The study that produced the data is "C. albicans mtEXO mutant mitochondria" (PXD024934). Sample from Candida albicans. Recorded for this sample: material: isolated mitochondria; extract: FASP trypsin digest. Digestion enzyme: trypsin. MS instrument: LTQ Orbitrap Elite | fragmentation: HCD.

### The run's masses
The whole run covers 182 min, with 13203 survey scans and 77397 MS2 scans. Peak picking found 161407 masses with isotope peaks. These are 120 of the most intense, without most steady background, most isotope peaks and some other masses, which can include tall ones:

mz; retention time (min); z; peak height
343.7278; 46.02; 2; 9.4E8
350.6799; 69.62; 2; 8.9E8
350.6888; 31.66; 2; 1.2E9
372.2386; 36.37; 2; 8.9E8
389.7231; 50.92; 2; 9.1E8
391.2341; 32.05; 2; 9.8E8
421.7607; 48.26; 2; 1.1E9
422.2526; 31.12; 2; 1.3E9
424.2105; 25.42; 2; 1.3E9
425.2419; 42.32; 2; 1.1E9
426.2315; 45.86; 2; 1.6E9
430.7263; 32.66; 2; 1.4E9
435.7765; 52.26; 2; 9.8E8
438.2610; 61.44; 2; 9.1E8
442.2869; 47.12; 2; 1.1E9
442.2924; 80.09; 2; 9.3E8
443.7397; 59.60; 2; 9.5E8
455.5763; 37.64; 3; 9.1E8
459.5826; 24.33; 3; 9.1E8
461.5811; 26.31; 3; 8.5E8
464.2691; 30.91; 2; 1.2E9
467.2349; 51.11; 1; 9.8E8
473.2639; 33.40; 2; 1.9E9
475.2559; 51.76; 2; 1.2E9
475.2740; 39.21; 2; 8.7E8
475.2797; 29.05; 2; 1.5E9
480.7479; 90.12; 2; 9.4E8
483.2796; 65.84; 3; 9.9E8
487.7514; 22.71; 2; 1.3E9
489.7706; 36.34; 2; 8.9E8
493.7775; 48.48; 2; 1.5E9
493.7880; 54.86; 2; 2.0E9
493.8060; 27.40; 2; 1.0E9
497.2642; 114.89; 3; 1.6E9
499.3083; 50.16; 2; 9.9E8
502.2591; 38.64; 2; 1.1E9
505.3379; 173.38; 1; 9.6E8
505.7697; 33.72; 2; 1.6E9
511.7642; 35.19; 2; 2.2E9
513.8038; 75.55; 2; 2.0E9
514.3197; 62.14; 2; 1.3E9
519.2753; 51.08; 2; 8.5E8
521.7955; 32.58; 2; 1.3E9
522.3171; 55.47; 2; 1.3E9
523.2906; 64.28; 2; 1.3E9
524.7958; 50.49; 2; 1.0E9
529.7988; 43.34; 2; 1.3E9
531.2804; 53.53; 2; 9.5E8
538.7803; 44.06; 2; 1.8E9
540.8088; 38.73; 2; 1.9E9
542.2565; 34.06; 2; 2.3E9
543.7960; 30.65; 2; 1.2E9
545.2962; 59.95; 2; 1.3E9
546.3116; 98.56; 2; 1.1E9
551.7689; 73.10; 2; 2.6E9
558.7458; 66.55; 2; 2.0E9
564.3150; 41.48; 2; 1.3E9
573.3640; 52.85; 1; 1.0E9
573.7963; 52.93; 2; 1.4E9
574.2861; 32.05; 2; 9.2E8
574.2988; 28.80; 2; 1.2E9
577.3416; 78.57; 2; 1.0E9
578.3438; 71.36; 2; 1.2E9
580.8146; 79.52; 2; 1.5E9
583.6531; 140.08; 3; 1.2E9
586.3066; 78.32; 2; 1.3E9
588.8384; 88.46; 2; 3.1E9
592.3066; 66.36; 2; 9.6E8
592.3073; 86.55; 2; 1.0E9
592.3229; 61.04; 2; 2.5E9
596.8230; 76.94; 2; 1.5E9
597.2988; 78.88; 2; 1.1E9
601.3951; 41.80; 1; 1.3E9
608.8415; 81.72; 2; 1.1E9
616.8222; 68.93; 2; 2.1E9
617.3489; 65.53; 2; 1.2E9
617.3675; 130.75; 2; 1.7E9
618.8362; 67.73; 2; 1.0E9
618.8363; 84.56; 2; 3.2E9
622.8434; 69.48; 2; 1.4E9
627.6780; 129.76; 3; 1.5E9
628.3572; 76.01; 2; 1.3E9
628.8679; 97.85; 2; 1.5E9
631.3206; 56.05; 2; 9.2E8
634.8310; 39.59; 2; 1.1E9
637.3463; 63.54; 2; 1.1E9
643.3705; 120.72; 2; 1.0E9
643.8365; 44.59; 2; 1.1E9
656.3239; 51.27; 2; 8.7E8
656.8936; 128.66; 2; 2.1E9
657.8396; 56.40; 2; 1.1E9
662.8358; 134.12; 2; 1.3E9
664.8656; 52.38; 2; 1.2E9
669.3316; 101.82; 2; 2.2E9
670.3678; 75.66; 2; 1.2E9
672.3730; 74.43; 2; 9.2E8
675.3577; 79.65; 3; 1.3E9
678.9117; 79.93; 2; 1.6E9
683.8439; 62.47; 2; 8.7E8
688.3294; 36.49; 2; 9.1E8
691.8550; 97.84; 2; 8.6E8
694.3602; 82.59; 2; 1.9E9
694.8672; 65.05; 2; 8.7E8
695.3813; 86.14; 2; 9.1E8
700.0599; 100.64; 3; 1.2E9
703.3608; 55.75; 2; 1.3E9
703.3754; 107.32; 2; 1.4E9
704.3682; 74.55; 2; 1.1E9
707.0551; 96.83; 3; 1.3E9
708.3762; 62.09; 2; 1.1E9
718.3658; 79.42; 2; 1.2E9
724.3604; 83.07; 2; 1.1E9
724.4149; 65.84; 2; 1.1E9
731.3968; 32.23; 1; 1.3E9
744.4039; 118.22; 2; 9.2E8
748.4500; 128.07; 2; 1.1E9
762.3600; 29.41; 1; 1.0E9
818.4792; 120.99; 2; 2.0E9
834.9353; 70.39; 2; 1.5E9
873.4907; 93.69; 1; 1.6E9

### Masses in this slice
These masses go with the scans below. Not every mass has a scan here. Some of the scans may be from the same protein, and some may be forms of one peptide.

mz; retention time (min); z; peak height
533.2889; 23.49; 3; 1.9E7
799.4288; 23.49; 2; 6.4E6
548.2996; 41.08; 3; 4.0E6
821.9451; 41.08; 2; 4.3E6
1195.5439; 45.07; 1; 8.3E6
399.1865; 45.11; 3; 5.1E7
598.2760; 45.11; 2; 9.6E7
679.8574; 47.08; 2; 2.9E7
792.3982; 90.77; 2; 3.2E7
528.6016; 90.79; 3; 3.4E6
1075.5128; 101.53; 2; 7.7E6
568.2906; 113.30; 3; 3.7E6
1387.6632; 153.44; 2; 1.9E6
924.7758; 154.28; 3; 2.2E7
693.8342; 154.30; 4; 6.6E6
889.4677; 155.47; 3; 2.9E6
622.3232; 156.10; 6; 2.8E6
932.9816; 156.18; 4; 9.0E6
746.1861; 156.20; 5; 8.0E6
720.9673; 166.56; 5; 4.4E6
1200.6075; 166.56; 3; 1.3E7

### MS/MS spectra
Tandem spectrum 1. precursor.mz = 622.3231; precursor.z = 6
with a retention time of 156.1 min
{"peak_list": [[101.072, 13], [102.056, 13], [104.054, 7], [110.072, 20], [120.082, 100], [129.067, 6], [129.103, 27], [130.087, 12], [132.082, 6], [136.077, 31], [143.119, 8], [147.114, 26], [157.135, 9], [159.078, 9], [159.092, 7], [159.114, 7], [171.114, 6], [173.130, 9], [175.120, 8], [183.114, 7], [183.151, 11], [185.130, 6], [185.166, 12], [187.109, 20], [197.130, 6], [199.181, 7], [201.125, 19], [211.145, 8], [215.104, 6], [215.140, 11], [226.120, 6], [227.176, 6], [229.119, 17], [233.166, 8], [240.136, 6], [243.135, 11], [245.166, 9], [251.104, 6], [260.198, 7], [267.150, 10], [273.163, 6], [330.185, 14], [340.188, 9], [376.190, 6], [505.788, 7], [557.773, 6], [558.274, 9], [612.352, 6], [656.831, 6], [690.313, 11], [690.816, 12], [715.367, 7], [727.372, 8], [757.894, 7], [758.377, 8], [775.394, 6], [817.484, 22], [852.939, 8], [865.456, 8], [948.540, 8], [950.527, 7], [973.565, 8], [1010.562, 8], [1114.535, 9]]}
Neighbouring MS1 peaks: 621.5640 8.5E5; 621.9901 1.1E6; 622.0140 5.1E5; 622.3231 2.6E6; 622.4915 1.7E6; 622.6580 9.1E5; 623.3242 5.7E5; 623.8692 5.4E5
Assigned peaks: 147.114 -> y1 +K; 612.352 -> y5; 727.372 -> y6 +D; 1010.562 -> y9 +GLL; 505.788 -> y9²⁺; 229.119 -> b2 +LD; 1114.535 -> b11; 557.773 -> b11²⁺; 129.103 -> y1-H2O; 130.087 -> y1-NH3; 201.125 -> a2; 340.188 -> PLE internal; 376.190 -> FLD internal; 715.367 -> PLEFLD internal; 101.072 -> imm. Q; 102.056 -> imm. E; 104.054 -> imm. M; 110.072 -> imm. H; 120.082 -> imm. F; 558.274 -> b11²⁺ M+1
Best match: LDAGMRPGSTQPLEFLDVAGGTGDIAFGLLDHAEKK isolated at M+2
P(correct): 0.60
Competing matches: nothing close

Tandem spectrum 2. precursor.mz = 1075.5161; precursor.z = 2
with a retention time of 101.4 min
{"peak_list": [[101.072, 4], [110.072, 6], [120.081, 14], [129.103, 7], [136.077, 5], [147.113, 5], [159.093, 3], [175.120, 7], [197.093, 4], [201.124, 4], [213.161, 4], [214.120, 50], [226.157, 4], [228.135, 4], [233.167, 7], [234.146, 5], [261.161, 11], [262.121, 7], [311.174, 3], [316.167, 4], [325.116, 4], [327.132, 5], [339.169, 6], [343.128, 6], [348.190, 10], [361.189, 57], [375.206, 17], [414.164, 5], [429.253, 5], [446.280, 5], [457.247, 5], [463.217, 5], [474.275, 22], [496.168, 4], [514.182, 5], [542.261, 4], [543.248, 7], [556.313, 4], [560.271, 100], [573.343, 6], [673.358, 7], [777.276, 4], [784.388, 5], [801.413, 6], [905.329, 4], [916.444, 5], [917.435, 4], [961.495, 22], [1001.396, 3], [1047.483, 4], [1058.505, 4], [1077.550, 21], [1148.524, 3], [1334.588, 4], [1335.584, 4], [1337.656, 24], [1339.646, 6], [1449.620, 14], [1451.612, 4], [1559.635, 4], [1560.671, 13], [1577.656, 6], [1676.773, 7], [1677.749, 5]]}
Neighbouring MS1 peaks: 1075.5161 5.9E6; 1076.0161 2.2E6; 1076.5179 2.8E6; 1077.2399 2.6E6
Assigned peaks: 147.113 -> y1 +K; 234.146 -> y2 +S; 348.190 -> y3 +N; 463.217 -> y4 +D; 560.271 -> y5 +P; 673.358 -> y6 +I; 801.413 -> y7 +Q; 916.444 -> y8 +D; 1047.483 -> y9 +M; 1148.524 -> y10 +T; 1334.588 -> y12 +GE; 1449.620 -> y13 +N(deam); 214.120 -> b2 +VN; 361.189 -> b3 +F; 474.275 -> b4 +L; 573.343 -> b5 +V; 129.103 -> y1-H2O; 542.261 -> y5-H2O; 543.248 -> y5-NH3; 784.388 -> y7-NH3; 1560.671 -> y14-NH3; 197.093 -> b2-NH3; 457.247 -> b4-NH3; 556.313 -> b5-NH3; 446.280 -> a4; 213.161 -> LV internal; 228.135 -> VQ internal; 233.167 -> FL-CO internal; 261.161 -> FL internal; 262.121 -> NF internal; 327.132 -> PDN internal; 375.206 -> NFL internal; 414.164 -> PDNS internal; 101.072 -> imm. Q; 120.081 -> imm. F; 1335.584 -> y12 M+1
Best match: VNFLVQN(deam)GETMDQIPDNSK
P(correct): 0.90
Competing matches: nothing close

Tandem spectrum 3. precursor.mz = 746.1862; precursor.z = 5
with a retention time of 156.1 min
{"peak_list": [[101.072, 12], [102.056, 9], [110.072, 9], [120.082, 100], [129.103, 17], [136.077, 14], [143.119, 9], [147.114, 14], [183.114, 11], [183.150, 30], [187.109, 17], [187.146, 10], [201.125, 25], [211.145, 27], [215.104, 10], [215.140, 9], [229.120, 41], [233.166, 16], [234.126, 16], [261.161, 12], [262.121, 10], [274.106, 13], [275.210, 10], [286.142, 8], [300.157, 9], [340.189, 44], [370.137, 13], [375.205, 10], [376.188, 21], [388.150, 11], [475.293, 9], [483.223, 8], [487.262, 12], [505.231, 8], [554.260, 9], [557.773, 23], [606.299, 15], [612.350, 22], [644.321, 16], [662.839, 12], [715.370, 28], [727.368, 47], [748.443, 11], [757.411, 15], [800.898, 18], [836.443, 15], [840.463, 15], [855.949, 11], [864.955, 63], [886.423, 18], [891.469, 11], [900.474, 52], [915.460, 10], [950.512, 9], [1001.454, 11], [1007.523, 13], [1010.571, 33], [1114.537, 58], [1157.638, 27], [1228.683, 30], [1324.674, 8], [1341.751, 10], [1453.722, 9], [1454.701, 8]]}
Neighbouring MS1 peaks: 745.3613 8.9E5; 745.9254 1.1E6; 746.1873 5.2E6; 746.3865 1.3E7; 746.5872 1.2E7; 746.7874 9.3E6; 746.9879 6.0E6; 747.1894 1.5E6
Assigned peaks: 147.114 -> y1 +K; 275.210 -> y2 +K; 475.293 -> y4 +AE; 612.350 -> y5 +H; 840.463 -> y7 +LD; 1010.571 -> y9 +GL; 1157.638 -> y10 +F; 1228.683 -> y11 +A; 1341.751 -> y12 +I; 757.411 -> y14²⁺ +GD; 836.443 -> y16²⁺ +GT; 864.955 -> y17²⁺ +G; 900.474 -> y18²⁺ +A; 1007.523 -> y20²⁺ +DV; 229.120 -> b2 +LD; 300.157 -> b3 +A; 644.321 -> b6 +GMR; 1114.537 -> b11; 557.773 -> b11²⁺; 606.299 -> b12²⁺ +P; 1324.674 -> b13 +L; 662.839 -> b13²⁺; 1453.722 -> b14 +E; 800.898 -> b15²⁺ +F; 129.103 -> y1-H2O; 855.949 -> y17-H2O²⁺; 891.469 -> y18-H2O²⁺; 201.125 -> a2; 183.150 -> PL-CO internal; 187.109 -> DV-CO internal; 211.145 -> PL internal; 215.104 -> DV internal; 233.166 -> FL-CO internal; 261.161 -> FL internal; 274.106 -> TGD internal; 286.142 -> DVA internal; 340.189 -> PLE internal; 376.188 -> FLD internal; 487.262 -> PLEF internal; 505.231 -> EFLD internal; 715.370 -> PLEFLD internal; 101.072 -> imm. Q; 102.056 -> imm. E; 110.072 -> imm. H; 120.082 -> imm. F
Best match: LDAGMRPGSTQPLEFLDVAGGTGDIAFGLLDHAEKK
P(correct): 0.99
Competing matches: nothing close

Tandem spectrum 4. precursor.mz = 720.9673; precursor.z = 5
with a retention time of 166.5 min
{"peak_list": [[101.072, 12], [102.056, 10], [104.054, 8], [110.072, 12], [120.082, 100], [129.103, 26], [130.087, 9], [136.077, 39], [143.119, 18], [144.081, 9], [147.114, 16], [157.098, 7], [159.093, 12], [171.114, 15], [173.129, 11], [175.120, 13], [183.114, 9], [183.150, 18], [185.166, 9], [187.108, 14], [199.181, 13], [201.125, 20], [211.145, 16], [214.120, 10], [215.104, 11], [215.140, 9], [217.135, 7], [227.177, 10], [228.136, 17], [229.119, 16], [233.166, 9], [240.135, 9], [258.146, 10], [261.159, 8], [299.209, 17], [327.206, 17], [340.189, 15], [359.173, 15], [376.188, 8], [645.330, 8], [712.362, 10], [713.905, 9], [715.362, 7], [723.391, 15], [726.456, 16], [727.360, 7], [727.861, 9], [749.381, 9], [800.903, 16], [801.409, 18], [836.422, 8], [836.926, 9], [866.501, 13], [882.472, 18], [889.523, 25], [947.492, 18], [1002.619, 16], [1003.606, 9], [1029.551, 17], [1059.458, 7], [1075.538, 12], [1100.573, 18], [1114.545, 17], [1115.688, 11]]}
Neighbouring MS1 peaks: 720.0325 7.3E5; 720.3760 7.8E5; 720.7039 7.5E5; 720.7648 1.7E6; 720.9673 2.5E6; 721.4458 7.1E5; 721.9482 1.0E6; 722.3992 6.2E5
Assigned peaks: 147.114 -> y1 +K; 712.362 -> y6; 882.472 -> y8 +GL; 1029.551 -> y9 +F; 1100.573 -> y10 +A; 836.422 -> y17²⁺; 229.119 -> b2 +LD; 1114.545 -> b11; 727.360 -> b14²⁺ +PLE; 800.903 -> b15²⁺ +F; 129.103 -> y1-H2O; 130.087 -> y1-NH3; 258.146 -> y2-H2O; 201.125 -> a2; 228.136 -> VAG internal; 340.189 -> PLE internal; 376.188 -> FLD internal; 101.072 -> imm. Q; 102.056 -> imm. E; 104.054 -> imm. M; 110.072 -> imm. H; 120.082 -> imm. F; 727.861 -> b14²⁺ M+1; 801.409 -> b15²⁺ M+1; 836.926 -> y17²⁺ M+1
Best match: LDAGMRPGSTQPLEFLDVAGGTGDIAFGLLDHAEK isolated at M+2
P(correct): 0.90
Competing matches: nothing close

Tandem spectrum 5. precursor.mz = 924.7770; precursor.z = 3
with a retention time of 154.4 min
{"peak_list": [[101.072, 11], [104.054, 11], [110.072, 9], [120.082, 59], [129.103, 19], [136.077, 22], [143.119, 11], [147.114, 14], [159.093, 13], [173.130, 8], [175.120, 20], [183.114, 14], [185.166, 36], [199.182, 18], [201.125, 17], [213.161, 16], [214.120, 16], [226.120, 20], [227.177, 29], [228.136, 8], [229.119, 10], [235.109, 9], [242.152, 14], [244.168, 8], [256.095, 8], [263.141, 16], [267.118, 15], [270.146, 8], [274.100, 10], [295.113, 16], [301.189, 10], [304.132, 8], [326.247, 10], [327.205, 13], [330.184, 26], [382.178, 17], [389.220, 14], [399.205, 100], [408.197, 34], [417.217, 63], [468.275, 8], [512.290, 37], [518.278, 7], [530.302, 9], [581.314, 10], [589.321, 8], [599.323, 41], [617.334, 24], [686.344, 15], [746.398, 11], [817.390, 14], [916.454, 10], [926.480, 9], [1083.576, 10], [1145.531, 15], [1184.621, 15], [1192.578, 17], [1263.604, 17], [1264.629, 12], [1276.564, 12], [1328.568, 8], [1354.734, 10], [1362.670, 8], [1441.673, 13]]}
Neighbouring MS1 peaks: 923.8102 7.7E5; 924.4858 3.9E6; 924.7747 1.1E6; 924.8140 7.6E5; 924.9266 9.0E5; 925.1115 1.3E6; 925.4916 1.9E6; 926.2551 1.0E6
Assigned peaks: 175.120 -> y1 +R; 468.275 -> y4 +GVH; 686.344 -> y6 +SM; 817.390 -> y7 +M; 916.454 -> y8 +V; 1145.531 -> y10 +ND; 1276.564 -> y11 +M; 213.161 -> b2 +LV; 327.205 -> b4 +GG; 1264.629 -> b13-NH3; 185.166 -> a2; 214.120 -> VGG internal; 104.054 -> imm. M; 110.072 -> imm. H; 120.082 -> imm. F; 136.077 -> imm. Y
Best match: LVGGVFSSVASNYDVMNDVMSMGVHR isolated at M+1
P(correct): 0.90
Competing matches: nothing close

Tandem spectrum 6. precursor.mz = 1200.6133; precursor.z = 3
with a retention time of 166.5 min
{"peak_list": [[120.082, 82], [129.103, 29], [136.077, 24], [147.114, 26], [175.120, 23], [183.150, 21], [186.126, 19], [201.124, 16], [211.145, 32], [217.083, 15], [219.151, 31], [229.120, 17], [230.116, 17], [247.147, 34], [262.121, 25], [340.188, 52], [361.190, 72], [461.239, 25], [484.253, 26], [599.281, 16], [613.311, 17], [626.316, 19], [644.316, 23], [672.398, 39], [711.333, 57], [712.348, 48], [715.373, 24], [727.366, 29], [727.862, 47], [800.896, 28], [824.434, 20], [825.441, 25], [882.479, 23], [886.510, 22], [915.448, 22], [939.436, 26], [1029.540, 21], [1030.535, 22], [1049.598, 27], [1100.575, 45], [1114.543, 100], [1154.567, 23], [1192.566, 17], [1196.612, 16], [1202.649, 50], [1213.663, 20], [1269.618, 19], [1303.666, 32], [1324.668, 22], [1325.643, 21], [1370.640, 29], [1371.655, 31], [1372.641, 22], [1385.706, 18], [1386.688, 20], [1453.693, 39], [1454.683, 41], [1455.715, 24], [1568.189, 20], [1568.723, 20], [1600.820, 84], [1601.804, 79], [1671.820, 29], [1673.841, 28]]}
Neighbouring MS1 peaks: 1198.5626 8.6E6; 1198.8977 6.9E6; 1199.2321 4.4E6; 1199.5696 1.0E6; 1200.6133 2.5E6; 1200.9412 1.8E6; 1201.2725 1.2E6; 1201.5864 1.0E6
Assigned peaks: 147.114 -> y1 +K; 484.253 -> y4 +HAE; 599.281 -> y5 +D; 712.348 -> y6 +L; 825.441 -> y7 +L; 882.479 -> y8 +G; 1029.540 -> y9 +F; 1100.575 -> y10 +A; 1213.663 -> y11 +I; 1385.706 -> y13 +GD; 1600.820 -> y16 +GGT; 1671.820 -> y17 +A; 229.120 -> b2 +LD; 644.316 -> b6; 1114.543 -> b11; 1324.668 -> b13 +PL; 1453.693 -> b14 +E; 727.366 -> b14²⁺; 800.896 -> b15²⁺ +F; 129.103 -> y1-H2O; 1196.612 -> y11-NH3; 626.316 -> b6-H2O; 201.124 -> a2; 340.188 -> PLE internal; 715.373 -> PLEFLD internal; 120.082 -> imm. F; 727.862 -> b14²⁺ M+1; 1030.535 -> y9 M+1
Best match: LDAGMRPGSTQPLEFLDVAGGTGDIAFGLLDHAEK isolated at M+1
P(correct): 0.99
Competing matches: nothing close

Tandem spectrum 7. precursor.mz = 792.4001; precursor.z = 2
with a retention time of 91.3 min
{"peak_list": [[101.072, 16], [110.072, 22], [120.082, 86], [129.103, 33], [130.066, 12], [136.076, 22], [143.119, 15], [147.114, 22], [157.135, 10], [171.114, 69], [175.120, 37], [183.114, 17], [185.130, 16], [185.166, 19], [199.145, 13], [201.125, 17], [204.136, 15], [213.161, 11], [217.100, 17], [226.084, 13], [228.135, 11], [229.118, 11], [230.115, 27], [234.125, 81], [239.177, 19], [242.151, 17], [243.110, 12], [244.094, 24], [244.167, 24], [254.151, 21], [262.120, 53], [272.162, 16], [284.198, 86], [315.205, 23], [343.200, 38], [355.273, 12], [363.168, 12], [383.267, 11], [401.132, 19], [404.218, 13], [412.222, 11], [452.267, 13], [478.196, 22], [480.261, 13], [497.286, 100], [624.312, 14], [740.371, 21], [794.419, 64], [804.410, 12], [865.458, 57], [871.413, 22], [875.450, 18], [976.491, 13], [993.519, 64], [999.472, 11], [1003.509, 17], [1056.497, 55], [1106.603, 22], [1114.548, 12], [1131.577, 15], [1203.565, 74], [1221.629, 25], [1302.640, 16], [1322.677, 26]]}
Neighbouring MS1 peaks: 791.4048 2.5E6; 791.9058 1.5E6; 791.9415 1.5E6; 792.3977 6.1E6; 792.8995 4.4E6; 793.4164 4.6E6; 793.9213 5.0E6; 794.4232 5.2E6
Assigned peaks: 175.120 -> y1 +R; 624.312 -> y5; 794.419 -> y7 +GL; 865.458 -> y8 +A; 993.519 -> y9 +Q; 1106.603 -> y10 +I; 1221.629 -> y11 +D; 1322.677 -> y12 +T; 262.120 -> b2 +NF; 363.168 -> b3 +T; 478.196 -> b4 +D; 976.491 -> y9-NH3; 234.125 -> a2; 242.151 -> AGL internal; 101.072 -> imm. Q; 120.082 -> imm. F; 136.076 -> imm. Y
Best match: NFTDIQAGLNTAYR
P(correct): 0.99
Competing matches: nothing close

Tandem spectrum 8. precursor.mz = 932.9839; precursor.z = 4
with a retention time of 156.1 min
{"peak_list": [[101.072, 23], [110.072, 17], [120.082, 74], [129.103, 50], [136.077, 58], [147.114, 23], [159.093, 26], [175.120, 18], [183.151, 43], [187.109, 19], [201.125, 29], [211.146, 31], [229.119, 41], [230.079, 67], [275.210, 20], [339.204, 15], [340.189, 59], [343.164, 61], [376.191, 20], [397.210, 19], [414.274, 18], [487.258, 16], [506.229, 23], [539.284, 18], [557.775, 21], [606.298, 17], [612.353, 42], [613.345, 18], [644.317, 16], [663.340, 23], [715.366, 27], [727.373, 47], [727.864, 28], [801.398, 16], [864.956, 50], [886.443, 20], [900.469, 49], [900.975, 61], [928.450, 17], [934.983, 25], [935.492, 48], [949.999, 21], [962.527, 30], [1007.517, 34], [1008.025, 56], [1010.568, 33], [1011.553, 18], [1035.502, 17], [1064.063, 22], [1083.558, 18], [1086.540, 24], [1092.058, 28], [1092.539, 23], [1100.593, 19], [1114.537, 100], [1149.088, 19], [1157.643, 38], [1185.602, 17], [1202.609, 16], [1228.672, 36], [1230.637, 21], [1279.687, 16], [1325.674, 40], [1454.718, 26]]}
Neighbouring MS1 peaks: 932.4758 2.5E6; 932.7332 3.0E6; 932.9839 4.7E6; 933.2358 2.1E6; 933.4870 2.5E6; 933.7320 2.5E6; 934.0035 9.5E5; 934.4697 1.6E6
Assigned peaks: 147.114 -> y1 +K; 275.210 -> y2 +K; 612.353 -> y5 +HAE; 727.373 -> y6 +D; 1010.568 -> y9 +GLL; 1157.643 -> y10 +F; 1228.672 -> y11 +A; 864.956 -> y17²⁺; 900.469 -> y18²⁺ +A; 949.999 -> y19²⁺ +V; 1007.517 -> y20²⁺ +D; 1064.063 -> y21²⁺ +L; 229.119 -> b2 +LD; 644.317 -> b6; 1114.537 -> b11; 557.775 -> b11²⁺; 606.298 -> b12²⁺ +P; 129.103 -> y1-H2O; 201.125 -> a2; 1086.540 -> a11; 339.204 -> QPL internal; 340.189 -> PLE internal; 343.164 -> PGST internal; 376.191 -> FLD internal; 487.258 -> PLEF internal; 715.366 -> PLEFLD internal; 101.072 -> imm. Q; 110.072 -> imm. H; 120.082 -> imm. F; 900.975 -> y18²⁺ M+1; 1008.025 -> y20²⁺ M+1
Best match: LDAGMRPGSTQPLEFLDVAGGTGDIAFGLLDHAEKK isolated at M+2
P(correct): 0.90
Competing matches: nothing close

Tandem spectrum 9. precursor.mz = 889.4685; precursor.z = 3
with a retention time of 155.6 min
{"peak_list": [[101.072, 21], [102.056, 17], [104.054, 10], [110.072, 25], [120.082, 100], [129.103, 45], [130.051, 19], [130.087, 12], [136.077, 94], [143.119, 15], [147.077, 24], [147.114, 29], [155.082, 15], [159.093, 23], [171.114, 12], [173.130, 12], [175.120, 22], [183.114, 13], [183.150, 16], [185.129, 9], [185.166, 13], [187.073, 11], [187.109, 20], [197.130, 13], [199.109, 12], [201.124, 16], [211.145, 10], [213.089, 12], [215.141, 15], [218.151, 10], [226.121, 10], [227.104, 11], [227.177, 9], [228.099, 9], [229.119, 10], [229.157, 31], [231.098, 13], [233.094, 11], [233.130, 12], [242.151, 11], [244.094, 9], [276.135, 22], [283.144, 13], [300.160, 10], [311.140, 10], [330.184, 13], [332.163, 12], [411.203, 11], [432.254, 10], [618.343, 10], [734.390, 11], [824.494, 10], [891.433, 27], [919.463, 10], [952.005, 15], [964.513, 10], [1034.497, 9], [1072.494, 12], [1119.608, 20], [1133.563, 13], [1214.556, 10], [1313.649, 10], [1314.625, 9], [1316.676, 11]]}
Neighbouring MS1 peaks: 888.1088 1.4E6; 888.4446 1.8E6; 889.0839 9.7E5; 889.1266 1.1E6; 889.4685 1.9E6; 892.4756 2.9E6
Assigned peaks: 147.114 -> y1 +K; 824.494 -> y8; 276.135 -> b3 +AGF; 129.103 -> y1-H2O; 130.087 -> y1-NH3; 229.157 -> y2-NH3; 101.072 -> a2; 102.056 -> imm. E; 110.072 -> imm. H; 120.082 -> imm. F; 136.077 -> imm. Y
Best match: AGFYVPEPGYENLTFGVASIHIGVK isolated at M+1
P(correct): 0.25
Competing matches: AGFYVPEPGYEN(deam)LTFGVASIHIGVK [0.10]
The 1 Da shift has two readings: isotope or deamidation.

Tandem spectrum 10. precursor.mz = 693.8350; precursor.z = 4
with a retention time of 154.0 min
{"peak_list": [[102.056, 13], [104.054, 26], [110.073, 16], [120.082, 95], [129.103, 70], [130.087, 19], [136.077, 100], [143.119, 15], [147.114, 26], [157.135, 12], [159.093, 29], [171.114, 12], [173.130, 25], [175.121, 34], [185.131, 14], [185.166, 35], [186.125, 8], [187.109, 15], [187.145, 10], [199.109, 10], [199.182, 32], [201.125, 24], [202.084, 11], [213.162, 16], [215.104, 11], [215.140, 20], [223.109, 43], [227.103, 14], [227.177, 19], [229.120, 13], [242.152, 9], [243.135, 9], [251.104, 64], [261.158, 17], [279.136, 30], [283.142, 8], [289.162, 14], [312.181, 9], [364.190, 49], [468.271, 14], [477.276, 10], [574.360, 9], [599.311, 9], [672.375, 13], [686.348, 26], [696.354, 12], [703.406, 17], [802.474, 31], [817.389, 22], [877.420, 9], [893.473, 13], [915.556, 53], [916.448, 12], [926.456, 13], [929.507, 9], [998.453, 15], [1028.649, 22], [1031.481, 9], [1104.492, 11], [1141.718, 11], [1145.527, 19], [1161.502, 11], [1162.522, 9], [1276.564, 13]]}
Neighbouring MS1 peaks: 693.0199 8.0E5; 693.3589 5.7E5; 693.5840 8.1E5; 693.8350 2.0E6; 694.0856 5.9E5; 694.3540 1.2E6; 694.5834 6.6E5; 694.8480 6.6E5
Assigned peaks: 175.121 -> y1 +R; 312.181 -> y2 +H; 468.271 -> y4 +GV; 599.311 -> y5 +M; 686.348 -> y6 +S; 817.389 -> y7 +M; 916.448 -> y8 +V; 1031.481 -> y9 +D; 1145.527 -> y10 +N; 1276.564 -> y11 +M; 213.162 -> b2 +LV; 185.166 -> a2; 104.054 -> imm. M; 110.073 -> imm. H; 120.082 -> imm. F; 136.077 -> imm. Y
Best match: LVGGVFSSVASNYDVMNDVMSMGVHR isolated at M+1
P(correct): 0.90
Competing matches: nothing close

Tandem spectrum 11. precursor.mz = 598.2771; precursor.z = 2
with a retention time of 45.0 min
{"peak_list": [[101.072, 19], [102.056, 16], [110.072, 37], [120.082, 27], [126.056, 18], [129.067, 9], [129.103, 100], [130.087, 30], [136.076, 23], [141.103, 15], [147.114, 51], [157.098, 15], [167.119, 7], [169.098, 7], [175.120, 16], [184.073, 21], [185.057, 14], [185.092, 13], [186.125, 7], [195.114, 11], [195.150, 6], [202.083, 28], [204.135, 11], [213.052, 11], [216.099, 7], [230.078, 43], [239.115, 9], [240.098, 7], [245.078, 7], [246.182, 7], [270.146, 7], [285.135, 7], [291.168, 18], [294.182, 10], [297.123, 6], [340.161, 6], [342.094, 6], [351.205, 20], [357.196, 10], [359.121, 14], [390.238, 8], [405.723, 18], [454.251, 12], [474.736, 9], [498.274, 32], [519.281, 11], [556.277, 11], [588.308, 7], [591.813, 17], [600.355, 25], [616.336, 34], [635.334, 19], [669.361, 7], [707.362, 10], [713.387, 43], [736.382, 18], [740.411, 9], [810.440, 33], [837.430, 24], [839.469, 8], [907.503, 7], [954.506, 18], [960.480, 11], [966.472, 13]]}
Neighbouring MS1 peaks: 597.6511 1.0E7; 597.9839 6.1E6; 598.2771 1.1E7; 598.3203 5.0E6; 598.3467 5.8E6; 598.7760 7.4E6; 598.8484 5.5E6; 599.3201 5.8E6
Assigned peaks: 147.114 -> y1 +K; 294.182 -> y2 +F; 351.205 -> y3 +G; 498.274 -> y4 +F; 635.334 -> y5 +H; 736.382 -> y6 +T; 837.430 -> y7 +T; 966.472 -> y8 +E; 230.078 -> b2 +ND; 359.121 -> b3 +E; 129.103 -> y1-H2O; 130.087 -> y1-NH3; 474.736 -> y8-H2O²⁺; 213.052 -> b2-NH3; 342.094 -> b3-NH3; 202.083 -> a2; 340.161 -> TTH internal; 102.056 -> imm. E; 110.072 -> imm. H; 120.082 -> imm. F
Best match: NDETTHFGFK
P(correct): 0.99
Competing matches: nothing close
Likely also present: APTASQLQSPPPPPSSTK/3 at m/z 597.65, with 169.098 -> b2; 270.146 -> b3; 519.281 -> y5; 556.277 -> b6; 616.336 -> y6; 669.361 -> b7; 713.387 -> y7; 810.440 -> y8

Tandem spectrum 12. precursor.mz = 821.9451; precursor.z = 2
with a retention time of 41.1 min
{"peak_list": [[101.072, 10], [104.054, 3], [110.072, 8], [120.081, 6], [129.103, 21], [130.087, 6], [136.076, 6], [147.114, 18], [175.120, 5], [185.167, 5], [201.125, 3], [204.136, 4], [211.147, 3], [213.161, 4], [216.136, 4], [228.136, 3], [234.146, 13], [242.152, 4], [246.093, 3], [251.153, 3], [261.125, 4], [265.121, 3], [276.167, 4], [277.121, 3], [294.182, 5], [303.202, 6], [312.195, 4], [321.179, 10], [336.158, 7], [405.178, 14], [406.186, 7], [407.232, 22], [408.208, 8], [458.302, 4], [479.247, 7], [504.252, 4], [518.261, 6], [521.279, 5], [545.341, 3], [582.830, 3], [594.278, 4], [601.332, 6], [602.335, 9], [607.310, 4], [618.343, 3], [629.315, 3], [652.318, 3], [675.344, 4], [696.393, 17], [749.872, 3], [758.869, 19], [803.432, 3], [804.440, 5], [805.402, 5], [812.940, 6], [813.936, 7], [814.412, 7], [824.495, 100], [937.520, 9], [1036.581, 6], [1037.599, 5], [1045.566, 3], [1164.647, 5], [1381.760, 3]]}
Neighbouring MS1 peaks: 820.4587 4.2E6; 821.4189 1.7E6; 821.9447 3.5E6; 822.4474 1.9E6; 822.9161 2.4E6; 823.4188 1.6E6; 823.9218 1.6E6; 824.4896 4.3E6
Assigned peaks: 147.114 -> y1 +K; 234.146 -> y2 +S; 321.179 -> y3 +S; 408.208 -> y4 +S; 479.247 -> y5 +A; 607.310 -> y6 +Q; 1045.566 -> y10; 601.332 -> y11²⁺ +R; 213.161 -> b2 +VL; 937.520 -> b8; 1036.581 -> b9 +V; 1164.647 -> b10 +Q; 582.830 -> b10²⁺; 618.343 -> b11²⁺ +A; 129.103 -> y1-H2O; 130.087 -> y1-NH3; 216.136 -> y2-H2O; 185.167 -> a2; 812.940 -> precursor-H2O²⁺; 101.072 -> imm. Q
Best match: VLNDRPIEVQASSSK
P(correct): 0.99
Competing matches: nothing close

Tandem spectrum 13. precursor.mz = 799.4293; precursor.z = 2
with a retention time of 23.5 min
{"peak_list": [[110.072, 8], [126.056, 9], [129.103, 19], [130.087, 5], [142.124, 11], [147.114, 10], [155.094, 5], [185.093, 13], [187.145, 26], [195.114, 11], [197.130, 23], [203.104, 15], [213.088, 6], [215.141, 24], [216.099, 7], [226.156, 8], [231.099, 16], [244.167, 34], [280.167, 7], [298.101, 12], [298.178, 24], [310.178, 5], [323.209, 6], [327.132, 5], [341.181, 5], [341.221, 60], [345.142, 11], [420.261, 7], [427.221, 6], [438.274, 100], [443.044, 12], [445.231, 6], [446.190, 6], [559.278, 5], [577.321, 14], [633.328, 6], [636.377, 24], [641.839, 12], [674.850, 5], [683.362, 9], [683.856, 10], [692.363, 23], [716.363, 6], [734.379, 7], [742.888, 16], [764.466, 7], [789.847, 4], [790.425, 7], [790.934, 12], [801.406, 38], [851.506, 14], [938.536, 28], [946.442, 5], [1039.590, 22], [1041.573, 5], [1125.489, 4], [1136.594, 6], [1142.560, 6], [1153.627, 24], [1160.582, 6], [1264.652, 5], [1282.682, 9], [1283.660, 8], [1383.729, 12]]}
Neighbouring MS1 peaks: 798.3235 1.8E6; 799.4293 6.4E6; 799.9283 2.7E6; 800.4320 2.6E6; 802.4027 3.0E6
Assigned peaks: 147.114 -> y1 +K; 244.167 -> y2 +P; 341.221 -> y3 +P; 438.274 -> y4 +P; 636.377 -> y6 +PT; 764.466 -> y7 +K; 851.506 -> y8 +S; 938.536 -> y9 +S; 1039.590 -> y10 +T; 1153.627 -> y11 +N; 577.321 -> y11²⁺; 1282.682 -> y12 +E; 641.839 -> y12²⁺; 1383.729 -> y13 +T; 692.363 -> y13²⁺; 742.888 -> y14²⁺ +T; 215.141 -> b2 +LT; 445.231 -> b4 +TE; 559.278 -> b5 +N; 1160.582 -> b11; 129.103 -> y1-H2O; 130.087 -> y1-NH3; 226.156 -> y2-H2O; 323.209 -> y3-H2O; 420.261 -> y4-H2O; 1136.594 -> y11-NH3; 1264.652 -> y12-H2O; 633.328 -> y12-NH3²⁺; 683.362 -> y13-H2O²⁺; 683.856 -> y13-NH3²⁺; 734.379 -> y14-NH3²⁺; 197.130 -> b2-H2O; 298.178 -> b3-H2O; 427.221 -> b4-H2O; 187.145 -> a2; 790.425 -> precursor-H2O²⁺; 185.093 -> TT-H2O internal; 195.114 -> PP internal; 203.104 -> TT internal; 213.088 -> TE-H2O internal; 216.099 -> NT internal; 231.099 -> TE internal; 327.132 -> TEN-H2O internal; 345.142 -> TEN internal; 446.190 -> TTEN internal; 790.934 -> precursor-H2O²⁺ M+1
Best match: LTTENTSSKPTPPPK
P(correct): 0.99
Competing matches: nothing close

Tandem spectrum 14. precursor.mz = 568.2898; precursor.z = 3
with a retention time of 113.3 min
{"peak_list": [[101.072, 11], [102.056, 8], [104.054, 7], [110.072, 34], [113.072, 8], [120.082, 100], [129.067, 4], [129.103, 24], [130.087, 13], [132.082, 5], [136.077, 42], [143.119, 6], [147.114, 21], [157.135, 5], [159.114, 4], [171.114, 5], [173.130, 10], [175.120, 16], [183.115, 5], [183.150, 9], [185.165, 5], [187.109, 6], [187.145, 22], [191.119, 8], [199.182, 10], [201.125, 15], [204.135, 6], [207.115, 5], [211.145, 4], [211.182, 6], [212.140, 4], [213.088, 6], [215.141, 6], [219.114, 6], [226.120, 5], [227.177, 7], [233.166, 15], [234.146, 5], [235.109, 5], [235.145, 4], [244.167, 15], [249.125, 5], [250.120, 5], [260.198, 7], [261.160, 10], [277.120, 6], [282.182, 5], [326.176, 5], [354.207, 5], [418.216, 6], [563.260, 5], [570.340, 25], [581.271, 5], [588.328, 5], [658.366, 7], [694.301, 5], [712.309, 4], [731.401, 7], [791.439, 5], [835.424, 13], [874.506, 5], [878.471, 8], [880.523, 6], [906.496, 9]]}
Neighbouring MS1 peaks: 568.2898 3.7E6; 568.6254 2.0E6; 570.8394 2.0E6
Assigned peaks: 147.114 -> y1 +K; 260.198 -> y2 +L; 187.145 -> y3²⁺ +I; 731.401 -> y6 +END; 878.471 -> y7 +F; 171.114 -> b2 +GI; 581.271 -> b6; 712.309 -> b7 +M; 129.103 -> y1-H2O; 130.087 -> y1-NH3; 563.260 -> b6-H2O; 694.301 -> b7-H2O; 143.119 -> a2; 102.056 -> imm. E; 104.054 -> imm. M; 110.072 -> imm. H; 120.082 -> imm. F
Best match: GIHDASMIFENDILK
P(correct): 0.99
Competing matches: nothing close

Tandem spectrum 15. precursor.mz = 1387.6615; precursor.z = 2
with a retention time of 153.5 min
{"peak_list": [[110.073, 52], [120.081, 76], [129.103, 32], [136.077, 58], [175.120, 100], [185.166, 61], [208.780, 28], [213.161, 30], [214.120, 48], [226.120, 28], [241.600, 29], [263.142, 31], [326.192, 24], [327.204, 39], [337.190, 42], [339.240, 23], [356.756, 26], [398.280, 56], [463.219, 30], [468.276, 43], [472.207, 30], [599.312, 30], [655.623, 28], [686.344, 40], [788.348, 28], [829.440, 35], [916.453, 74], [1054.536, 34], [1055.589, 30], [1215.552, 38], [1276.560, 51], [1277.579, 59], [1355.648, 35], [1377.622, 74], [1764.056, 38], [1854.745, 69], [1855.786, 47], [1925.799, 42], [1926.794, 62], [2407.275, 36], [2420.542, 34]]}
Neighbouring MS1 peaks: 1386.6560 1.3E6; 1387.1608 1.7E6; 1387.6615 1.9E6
Assigned peaks: 175.120 -> y1 +R; 468.276 -> y4 +GVH; 599.312 -> y5 +M; 686.344 -> y6 +S; 916.453 -> y8 +VM; 1276.560 -> y11 +MND; 213.161 -> b2 +LV; 327.204 -> b4 +GG; 185.166 -> a2; 214.120 -> VGG internal; 110.073 -> imm. H; 120.081 -> imm. F; 136.077 -> imm. Y
Best match: LVGGVFSSVASNYDVMNDVMSMGVHR isolated at M+3
P(correct): 0.75
Competing matches: LVGGVFSSVASN(deam)YDVMNDVMSMGVHR isolated at M+2 [0.10]
The 1 Da shift has two readings: isotope or deamidation.

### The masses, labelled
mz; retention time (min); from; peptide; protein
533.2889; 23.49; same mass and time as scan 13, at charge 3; LTTENTSSKPTPPPK; COQ5
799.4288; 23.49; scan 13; LTTENTSSKPTPPPK; COQ5
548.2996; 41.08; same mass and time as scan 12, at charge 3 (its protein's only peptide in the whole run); VLNDRPIEVQASSSK; NRP1 (rests on one peptide)
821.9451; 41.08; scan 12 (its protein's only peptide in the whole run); VLNDRPIEVQASSSK; NRP1 (rests on one peptide)
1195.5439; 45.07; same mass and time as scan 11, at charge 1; NDETTHFGFK; COQ5
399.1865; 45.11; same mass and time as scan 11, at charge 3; NDETTHFGFK; COQ5
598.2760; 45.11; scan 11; NDETTHFGFK; COQ5
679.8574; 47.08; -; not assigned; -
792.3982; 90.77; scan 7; NFTDIQAGLNTAYR; COQ5
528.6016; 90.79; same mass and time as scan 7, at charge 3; NFTDIQAGLNTAYR; COQ5
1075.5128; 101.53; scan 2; VNFLVQN(deam)GETMDQIPDNSK; COQ5
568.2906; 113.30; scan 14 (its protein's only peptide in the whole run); GIHDASMIFENDILK; Alpha/beta hydrolase fold-3 domain-containing protein (A0A1D8PNU8) (rests on one peptide)
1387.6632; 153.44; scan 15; LVGGVFSSVASNYDVMNDVMSMGVHR isolated at M+3 (uncertain); COQ5
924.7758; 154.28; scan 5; LVGGVFSSVASNYDVMNDVMSMGVHR isolated at M+1; COQ5
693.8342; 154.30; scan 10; LVGGVFSSVASNYDVMNDVMSMGVHR isolated at M+1; COQ5
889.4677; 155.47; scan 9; AGFYVPEPGYENLTFGVASIHIGVK isolated at M+1 (only a guess); COQ5, if the peptide is right
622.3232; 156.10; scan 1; LDAGMRPGSTQPLEFLDVAGGTGDIAFGLLDHAEKK isolated at M+2 (uncertain); COQ5, if the peptide is right
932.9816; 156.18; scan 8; LDAGMRPGSTQPLEFLDVAGGTGDIAFGLLDHAEKK isolated at M+2; COQ5
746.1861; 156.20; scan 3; LDAGMRPGSTQPLEFLDVAGGTGDIAFGLLDHAEKK; COQ5
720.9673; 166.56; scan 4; LDAGMRPGSTQPLEFLDVAGGTGDIAFGLLDHAEK isolated at M+2; COQ5
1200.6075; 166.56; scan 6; LDAGMRPGSTQPLEFLDVAGGTGDIAFGLLDHAEK isolated at M+1; COQ5

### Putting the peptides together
- Scans 2, 3, 4, 5, 6, 7, 8, 10, 11, 13 and 15: 7 peptides of 2-methoxy-6-polyprenyl-1,4-benzoquinol methylase, mitochondrial (COQ5, Q59ZE2). These scans cover residues 29-53, 63-88, 98-133, 169-187 and 198-211 of its 306 residues. Scans 1 and 9 may belong here too.